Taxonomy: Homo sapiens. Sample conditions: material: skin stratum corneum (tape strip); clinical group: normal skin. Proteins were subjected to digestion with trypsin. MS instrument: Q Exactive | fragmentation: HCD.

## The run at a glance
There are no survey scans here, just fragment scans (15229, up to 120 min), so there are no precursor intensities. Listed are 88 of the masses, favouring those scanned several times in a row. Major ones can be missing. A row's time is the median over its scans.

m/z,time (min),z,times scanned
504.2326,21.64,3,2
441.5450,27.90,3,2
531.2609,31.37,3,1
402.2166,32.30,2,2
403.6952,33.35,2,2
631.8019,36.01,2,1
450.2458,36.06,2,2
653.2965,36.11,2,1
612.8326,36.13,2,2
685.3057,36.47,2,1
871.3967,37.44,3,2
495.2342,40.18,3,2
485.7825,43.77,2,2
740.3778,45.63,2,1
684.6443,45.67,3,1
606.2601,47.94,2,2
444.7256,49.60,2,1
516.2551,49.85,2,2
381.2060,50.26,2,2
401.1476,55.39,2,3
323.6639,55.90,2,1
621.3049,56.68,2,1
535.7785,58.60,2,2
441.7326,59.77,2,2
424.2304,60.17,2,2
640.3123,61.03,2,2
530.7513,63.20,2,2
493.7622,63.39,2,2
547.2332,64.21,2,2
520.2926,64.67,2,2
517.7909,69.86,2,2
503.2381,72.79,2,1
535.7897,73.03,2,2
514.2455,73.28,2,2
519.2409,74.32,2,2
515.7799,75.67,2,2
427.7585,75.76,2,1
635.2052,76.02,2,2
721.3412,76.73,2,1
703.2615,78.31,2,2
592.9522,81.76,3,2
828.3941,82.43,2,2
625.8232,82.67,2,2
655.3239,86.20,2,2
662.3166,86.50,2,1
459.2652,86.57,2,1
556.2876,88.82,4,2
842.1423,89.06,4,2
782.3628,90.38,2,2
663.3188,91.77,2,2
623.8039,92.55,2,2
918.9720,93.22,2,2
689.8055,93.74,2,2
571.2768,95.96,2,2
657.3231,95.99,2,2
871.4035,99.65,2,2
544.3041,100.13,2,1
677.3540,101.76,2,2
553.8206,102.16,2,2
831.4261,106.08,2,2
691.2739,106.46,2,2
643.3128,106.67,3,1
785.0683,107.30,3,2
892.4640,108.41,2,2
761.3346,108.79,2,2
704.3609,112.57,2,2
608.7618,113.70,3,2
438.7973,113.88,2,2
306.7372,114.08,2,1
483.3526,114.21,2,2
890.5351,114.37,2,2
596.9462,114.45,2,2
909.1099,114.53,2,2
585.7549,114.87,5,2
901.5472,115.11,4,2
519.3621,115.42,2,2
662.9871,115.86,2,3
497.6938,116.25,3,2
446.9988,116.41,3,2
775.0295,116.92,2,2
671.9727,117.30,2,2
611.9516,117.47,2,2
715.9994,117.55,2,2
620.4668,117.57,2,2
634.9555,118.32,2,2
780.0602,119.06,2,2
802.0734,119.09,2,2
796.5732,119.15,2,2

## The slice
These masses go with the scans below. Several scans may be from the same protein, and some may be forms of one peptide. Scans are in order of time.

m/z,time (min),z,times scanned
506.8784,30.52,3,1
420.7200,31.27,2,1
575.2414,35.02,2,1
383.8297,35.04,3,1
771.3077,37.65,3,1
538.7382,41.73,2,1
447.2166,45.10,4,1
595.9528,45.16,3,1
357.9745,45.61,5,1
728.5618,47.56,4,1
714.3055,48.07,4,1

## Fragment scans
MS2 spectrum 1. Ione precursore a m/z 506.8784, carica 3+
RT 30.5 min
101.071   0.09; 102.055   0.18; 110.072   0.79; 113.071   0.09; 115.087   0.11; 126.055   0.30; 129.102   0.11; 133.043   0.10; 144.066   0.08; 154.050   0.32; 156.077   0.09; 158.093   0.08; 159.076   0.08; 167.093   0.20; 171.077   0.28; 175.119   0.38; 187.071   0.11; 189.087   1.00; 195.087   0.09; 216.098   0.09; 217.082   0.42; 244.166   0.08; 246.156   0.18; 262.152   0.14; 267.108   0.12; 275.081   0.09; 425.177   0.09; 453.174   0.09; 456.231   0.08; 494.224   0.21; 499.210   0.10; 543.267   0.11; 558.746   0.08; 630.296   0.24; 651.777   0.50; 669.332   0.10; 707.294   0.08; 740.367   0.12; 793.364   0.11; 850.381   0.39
Annotated peaks: 175.12 = y1, 262.15 = y2, 456.23 = y4, 543.27 = y5, 630.30 = y6, 793.36 = y7, 850.38 = y8, 494.22 = y9(2+), 558.75 = y10(2+), 651.78 = y12(2+), 217.08 = b2, 158.09 = y1-NH3, 707.29 = y13-H2O(2+), 189.09 = a2, 159.08 = internal EG-CO, 167.09 = internal HG-CO, 187.07 = internal EG, 195.09 = internal HG, 267.11 = internal EH, 453.17 = internal GEEH, 102.06 = imm E, 110.07 = imm H
Peptide matches:
1) SEGEEHGYSSGHSR (0.99)

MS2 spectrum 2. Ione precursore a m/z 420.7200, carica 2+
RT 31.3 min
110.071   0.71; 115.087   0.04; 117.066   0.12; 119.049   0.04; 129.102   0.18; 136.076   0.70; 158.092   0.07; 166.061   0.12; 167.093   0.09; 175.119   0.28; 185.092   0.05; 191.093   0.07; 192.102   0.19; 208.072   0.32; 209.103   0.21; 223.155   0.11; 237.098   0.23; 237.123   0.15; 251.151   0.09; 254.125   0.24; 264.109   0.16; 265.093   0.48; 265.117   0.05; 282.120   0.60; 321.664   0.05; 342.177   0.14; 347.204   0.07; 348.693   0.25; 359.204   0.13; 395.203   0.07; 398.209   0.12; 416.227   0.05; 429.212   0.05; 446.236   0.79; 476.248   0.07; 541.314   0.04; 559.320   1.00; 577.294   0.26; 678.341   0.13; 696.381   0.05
Annotated peaks: 175.12 = y1, 359.20 = y3, 446.24 = y4, 559.32 = y5, 696.38 = y6, 348.69 = y6(2+), 282.12 = b2, 395.20 = b3, 158.09 = y1-NH3, 342.18 = y3-NH3, 429.21 = y4-NH3, 541.31 = y5-H2O, 264.11 = b2-H2O, 117.07 = a1, 254.13 = a2, 185.09 = internal SP, 223.16 = internal HI-CO, 251.15 = internal HI, 110.07 = imm H
Peptide matches:
1) (cam)-SHISPSR (0.90)

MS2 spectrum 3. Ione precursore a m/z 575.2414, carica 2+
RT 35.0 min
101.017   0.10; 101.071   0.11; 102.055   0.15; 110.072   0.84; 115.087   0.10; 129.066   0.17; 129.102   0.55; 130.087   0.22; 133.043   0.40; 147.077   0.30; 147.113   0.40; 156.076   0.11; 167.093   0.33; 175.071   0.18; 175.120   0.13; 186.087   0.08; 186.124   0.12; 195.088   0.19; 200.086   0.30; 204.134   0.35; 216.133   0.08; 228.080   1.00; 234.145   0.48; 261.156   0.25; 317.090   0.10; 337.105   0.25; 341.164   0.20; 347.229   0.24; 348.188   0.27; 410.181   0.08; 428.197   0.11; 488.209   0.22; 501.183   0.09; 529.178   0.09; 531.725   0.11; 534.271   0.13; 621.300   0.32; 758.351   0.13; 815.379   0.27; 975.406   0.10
Annotated peaks: 147.11 = y1, 204.13 = y2, 261.16 = y3, 348.19 = y4, 534.27 = y5, 621.30 = y6, 758.35 = y7, 815.38 = y8, 975.41 = y9, 488.21 = y9(2+), 531.73 = y10(2+), 175.07 = b2, 529.18 = b5, 129.10 = y1-H2O, 130.09 = y1-NH3, 186.12 = y2-H2O, 317.09 = b3-H2O, 147.08 = a2, 167.09 = internal GH-CO, 195.09 = internal GH, 110.07 = imm H, 133.04 = imm C(cam)
Peptide matches:
1) SSC(cam)GHSWSGGK (0.99)

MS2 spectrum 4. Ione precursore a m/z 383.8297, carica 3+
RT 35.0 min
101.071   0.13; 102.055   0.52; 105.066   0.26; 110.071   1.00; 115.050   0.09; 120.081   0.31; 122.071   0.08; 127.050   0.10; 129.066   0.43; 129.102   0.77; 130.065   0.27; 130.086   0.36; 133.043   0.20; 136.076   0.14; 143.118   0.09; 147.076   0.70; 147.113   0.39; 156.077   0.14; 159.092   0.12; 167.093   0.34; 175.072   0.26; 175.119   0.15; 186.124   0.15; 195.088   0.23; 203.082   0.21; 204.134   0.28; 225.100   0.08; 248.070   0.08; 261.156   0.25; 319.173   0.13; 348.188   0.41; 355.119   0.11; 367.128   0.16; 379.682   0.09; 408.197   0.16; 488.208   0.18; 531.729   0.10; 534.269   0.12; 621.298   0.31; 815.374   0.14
The same neutral mass as scan 3, in a different charge state and at about the same time. Recurring here: that scan's y2, y3, y4, y5, y6, y8, y9(2+) and y10(2+).
Annotated peaks: 147.11 = y1, 204.13 = y2, 261.16 = y3, 348.19 = y4, 534.27 = y5, 621.30 = y6, 379.68 = y7(2+), 815.37 = y8, 408.20 = y8(2+), 488.21 = y9(2+), 531.73 = y10(2+), 175.07 = b2, 129.10 = y1-H2O, 130.09 = y1-NH3, 186.12 = y2-H2O, 147.08 = a2, 115.05 = internal GG, 167.09 = internal GH-CO, 195.09 = internal GH, 225.10 = internal HS, 248.07 = internal SC(cam), 355.12 = internal C(cam)GH, 110.07 = imm H, 133.04 = imm C(cam), 159.09 = imm W
Peptide matches:
1) SSC(cam)GHSWSGGK (0.99)

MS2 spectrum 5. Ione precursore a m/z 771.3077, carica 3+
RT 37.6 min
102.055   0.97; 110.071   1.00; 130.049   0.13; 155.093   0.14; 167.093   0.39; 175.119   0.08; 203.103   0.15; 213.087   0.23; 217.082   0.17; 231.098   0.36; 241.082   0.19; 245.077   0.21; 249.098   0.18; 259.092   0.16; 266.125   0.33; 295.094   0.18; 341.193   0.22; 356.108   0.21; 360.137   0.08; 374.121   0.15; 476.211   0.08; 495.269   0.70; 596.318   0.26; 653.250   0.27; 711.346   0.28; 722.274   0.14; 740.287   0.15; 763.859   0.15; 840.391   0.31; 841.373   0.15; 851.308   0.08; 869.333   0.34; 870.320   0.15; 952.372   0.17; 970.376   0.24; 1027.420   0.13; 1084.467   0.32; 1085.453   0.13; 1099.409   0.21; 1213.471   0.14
Annotated peaks: 341.19 = y2, 495.27 = y4, 596.32 = y5, 711.35 = y6, 840.39 = y7, 1084.47 = y9, 266.13 = b2, 653.25 = b5, 740.29 = b6, 869.33 = b7, 970.38 = b8, 1099.41 = b9, 476.21 = y8-H2O(2+), 249.10 = b2-NH3, 722.27 = b6-H2O, 851.31 = b7-H2O, 952.37 = b8-H2O, 203.10 = internal ET-CO, 213.09 = internal ET-H2O, 217.08 = internal ES, 231.10 = internal ET, 241.08 = internal EE-H2O, 245.08 = internal ED, 259.09 = internal EE, 356.11 = internal EED-H2O, 374.12 = internal EED, 102.06 = imm E, 110.07 = imm H
Peptide matches:
1) HQEEESETEEDEEDTPGH(cam)K (0.75)
2) none of these (0.25)

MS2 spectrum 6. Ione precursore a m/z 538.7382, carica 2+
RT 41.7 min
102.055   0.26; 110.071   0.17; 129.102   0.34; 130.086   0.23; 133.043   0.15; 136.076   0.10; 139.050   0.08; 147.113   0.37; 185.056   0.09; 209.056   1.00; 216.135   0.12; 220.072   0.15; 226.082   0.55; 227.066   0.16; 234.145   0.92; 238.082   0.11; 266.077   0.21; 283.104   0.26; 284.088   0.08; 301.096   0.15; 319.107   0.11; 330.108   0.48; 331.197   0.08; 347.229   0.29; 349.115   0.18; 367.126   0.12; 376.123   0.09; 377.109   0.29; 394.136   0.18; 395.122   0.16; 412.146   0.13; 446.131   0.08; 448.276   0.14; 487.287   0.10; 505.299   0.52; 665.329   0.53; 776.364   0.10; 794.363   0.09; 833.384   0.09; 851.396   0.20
Annotated peaks: 147.11 = y1, 234.15 = y2, 347.23 = y3, 448.28 = y4, 505.30 = y5, 665.33 = y6, 851.40 = y8, 226.08 = b2, 283.10 = b3, 412.15 = b4, 129.10 = y1-H2O, 130.09 = y1-NH3, 216.14 = y2-H2O, 487.29 = y5-H2O, 776.36 = y7-H2O, 833.38 = y8-H2O, 209.06 = b2-NH3, 266.08 = b3-NH3, 394.14 = b4-H2O, 395.12 = b4-NH3, 284.09 = internal D(-h2o)GE, 301.10 = internal C(cam)GT-H2O, 319.11 = internal C(cam)GT, 102.06 = imm E, 133.04 = imm C(cam)
Peptide matches:
1) QD(-h2o)GEC(cam)GTLSK (0.85)
2) none of these (0.15)

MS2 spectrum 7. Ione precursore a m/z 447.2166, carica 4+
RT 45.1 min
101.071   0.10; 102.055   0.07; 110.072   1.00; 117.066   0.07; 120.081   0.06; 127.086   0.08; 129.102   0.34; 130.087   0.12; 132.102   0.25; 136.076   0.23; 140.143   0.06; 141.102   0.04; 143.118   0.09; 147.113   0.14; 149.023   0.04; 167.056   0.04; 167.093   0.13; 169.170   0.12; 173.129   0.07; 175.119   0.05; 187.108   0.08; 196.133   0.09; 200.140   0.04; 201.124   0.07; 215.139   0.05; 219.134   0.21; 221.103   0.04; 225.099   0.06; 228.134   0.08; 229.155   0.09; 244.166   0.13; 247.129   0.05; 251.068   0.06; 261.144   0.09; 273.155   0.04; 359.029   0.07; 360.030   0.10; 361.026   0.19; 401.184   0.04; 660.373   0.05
Annotated peaks: 147.11 = y1, 244.17 = y2, 225.10 = b2, 129.10 = y1-H2O, 130.09 = y1-NH3, 101.07 = imm Q, 102.06 = imm E, 110.07 = imm H, 136.08 = imm Y
Peptide matches:
1) HSEHIHTQAGSH(cam)YPK (0.10)
2) HSEHIH(cam)TQAGSHYPK (0.10)
3) HSEH(cam)IHTQAGSHYPK (0.10)
4) none of these (0.70)
The fragments leave the site open.

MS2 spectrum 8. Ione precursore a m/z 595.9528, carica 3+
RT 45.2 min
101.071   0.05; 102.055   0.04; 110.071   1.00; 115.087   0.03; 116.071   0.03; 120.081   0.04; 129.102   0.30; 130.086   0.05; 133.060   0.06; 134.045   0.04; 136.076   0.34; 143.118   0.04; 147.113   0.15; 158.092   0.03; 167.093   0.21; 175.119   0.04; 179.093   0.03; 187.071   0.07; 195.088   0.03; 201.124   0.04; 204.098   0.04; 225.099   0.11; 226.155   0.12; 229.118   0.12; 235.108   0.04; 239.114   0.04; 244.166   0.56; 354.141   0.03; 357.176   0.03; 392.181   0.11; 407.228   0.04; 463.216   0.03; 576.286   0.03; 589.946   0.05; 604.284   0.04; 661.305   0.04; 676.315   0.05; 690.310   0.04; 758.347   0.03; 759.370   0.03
Annotated peaks: 147.11 = y1, 244.17 = y2, 407.23 = y3, 225.10 = b2, 354.14 = b3, 661.31 = b5, 690.31 = b12(2+), 129.10 = y1-H2O, 130.09 = y1-NH3, 226.16 = y2-H2O, 589.95 = prec-H2O(3+), 239.11 = internal HT, 101.07 = imm Q, 102.06 = imm E, 110.07 = imm H, 136.08 = imm Y
Peptide matches:
1) HSEH(cam)IHTQAGSHYPK (0.30)
2) HSEHIH(cam)TQAGSHYPK (0.30)
3) none of these (0.40)
The fragments leave the site open.

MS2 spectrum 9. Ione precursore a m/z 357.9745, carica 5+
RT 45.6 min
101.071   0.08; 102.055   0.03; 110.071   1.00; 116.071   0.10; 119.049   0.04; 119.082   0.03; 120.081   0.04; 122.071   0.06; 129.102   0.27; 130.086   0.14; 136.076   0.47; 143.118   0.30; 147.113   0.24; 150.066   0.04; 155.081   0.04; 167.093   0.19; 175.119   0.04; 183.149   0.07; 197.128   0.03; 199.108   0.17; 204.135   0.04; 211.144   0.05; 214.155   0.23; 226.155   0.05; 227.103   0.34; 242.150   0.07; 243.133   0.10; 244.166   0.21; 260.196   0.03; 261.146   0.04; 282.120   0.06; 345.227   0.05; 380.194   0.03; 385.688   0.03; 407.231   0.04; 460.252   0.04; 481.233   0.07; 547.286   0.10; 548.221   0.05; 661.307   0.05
Annotated peaks: 147.11 = y1, 244.17 = y2, 407.23 = y3, 380.19 = y7(2+), 282.12 = b2, 548.22 = b4, 661.31 = b5, 129.10 = y1-H2O, 130.09 = y1-NH3, 226.16 = y2-H2O, 167.09 = a1, 101.07 = imm Q, 102.06 = imm E, 110.07 = imm H, 136.08 = imm Y
Peptide matches:
1) (cam)-HSEHIHTQAGSHYPK (0.55)
2) H(cam)SEHIHTQAGSHYPK (0.15)
3) none of these (0.30)
The fragments leave the site open.

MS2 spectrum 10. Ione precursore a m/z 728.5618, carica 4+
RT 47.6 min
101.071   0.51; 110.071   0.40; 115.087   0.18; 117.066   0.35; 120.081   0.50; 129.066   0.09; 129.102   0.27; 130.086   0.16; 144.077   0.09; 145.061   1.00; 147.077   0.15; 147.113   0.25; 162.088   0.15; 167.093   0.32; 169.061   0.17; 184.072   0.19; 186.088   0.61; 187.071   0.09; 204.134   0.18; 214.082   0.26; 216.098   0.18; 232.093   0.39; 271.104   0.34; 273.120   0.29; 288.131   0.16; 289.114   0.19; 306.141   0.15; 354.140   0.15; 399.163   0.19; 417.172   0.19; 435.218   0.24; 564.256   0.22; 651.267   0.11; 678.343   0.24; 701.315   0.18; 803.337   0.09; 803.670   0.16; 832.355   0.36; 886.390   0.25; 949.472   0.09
Annotated peaks: 147.11 = y1, 204.13 = y2, 435.22 = y5, 564.26 = y6, 701.32 = y7, 886.39 = y9, 803.34 = y25(3+), 832.36 = y26(3+), 145.06 = b2, 232.09 = b3, 289.11 = b4, 417.17 = b5, 129.10 = y1-H2O, 130.09 = y1-NH3, 214.08 = b3-H2O, 271.10 = b4-H2O, 399.16 = b5-H2O, 651.27 = b14-NH3(2+), 117.07 = a2, 186.09 = internal GQ, 216.10 = internal QS, 273.12 = internal SGQ, 354.14 = internal HES, 101.07 = imm Q, 110.07 = imm H, 120.08 = imm F, 803.67 = y25(3+) iso1
Peptide matches:
1) SGSGQSSGFGQH(cam)GSGSGQSSGFGQHESGSGK (0.30)
2) none of these (0.70)

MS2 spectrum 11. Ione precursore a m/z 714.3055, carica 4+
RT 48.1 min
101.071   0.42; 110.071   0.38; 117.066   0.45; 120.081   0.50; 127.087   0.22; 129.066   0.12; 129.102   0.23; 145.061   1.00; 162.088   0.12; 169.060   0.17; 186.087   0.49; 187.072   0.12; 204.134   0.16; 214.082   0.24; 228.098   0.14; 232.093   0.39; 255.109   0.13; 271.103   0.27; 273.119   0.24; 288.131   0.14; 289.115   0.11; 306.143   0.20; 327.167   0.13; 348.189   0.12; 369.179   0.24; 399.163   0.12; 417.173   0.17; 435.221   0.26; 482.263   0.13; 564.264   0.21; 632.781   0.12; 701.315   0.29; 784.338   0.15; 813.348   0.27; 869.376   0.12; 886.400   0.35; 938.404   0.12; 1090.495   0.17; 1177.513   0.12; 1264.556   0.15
Annotated peaks: 204.13 = y2, 348.19 = y4, 435.22 = y5, 564.26 = y6, 701.32 = y7, 886.40 = y9, 1090.50 = y11, 1177.51 = y12, 1264.56 = y13, 632.78 = y13(2+), 869.38 = y19(2+), 784.34 = y25(3+), 813.35 = y26(3+), 145.06 = b2, 232.09 = b3, 289.12 = b4, 417.17 = b5, 129.10 = y1-H2O, 214.08 = b3-H2O, 271.10 = b4-H2O, 399.16 = b5-H2O, 117.07 = a2, 186.09 = internal GQ, 255.11 = internal SGQ-H2O, 273.12 = internal SGQ, 101.07 = imm Q, 110.07 = imm H, 120.08 = imm F
Peptide matches:
1) SGSGQSSGFGQHGSGSGQSSGFGQHESGSGK (0.99)

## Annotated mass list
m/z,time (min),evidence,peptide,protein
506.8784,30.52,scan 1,SEGEEHGYSSGHSR,FLG2
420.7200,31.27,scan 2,(cam)-SHISPSR,FLG2
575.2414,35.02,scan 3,SSC(cam)GHSWSGGK,FLG2
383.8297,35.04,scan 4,SSC(cam)GHSWSGGK,FLG2
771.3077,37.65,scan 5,HQEEESETEEDEEDTPGH(cam)K (uncertain),"FLG2, if the peptide is right"
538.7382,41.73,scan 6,QD(-h2o)GEC(cam)GTLSK,FLG2
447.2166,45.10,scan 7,HSEHIHTQAGSH(cam)YPK (only a guess),"FLG2, if the peptide is right"
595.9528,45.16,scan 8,HSEH(cam)IHTQAGSHYPK (only a guess),"FLG2, if the peptide is right"
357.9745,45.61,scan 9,(cam)-HSEHIHTQAGSHYPK (uncertain),"FLG2, if the peptide is right"
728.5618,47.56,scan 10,SGSGQSSGFGQH(cam)GSGSGQSSGFGQHESGSGK (only a guess),"FLG2, if the peptide is right"
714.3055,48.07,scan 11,SGSGQSSGFGQHGSGSGQSSGFGQHESGSGK,FLG2

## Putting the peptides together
- Scans 1, 2, 3, 4, 6 and 11: 5 peptides of Filaggrin-2 (FLG2, Q5D862). These scans cover residues 21-30, 135-148, 184-194, 211-217 and 953-983 of its 2391 residues. Scans 5, 7, 8, 9 and 10 may belong here too.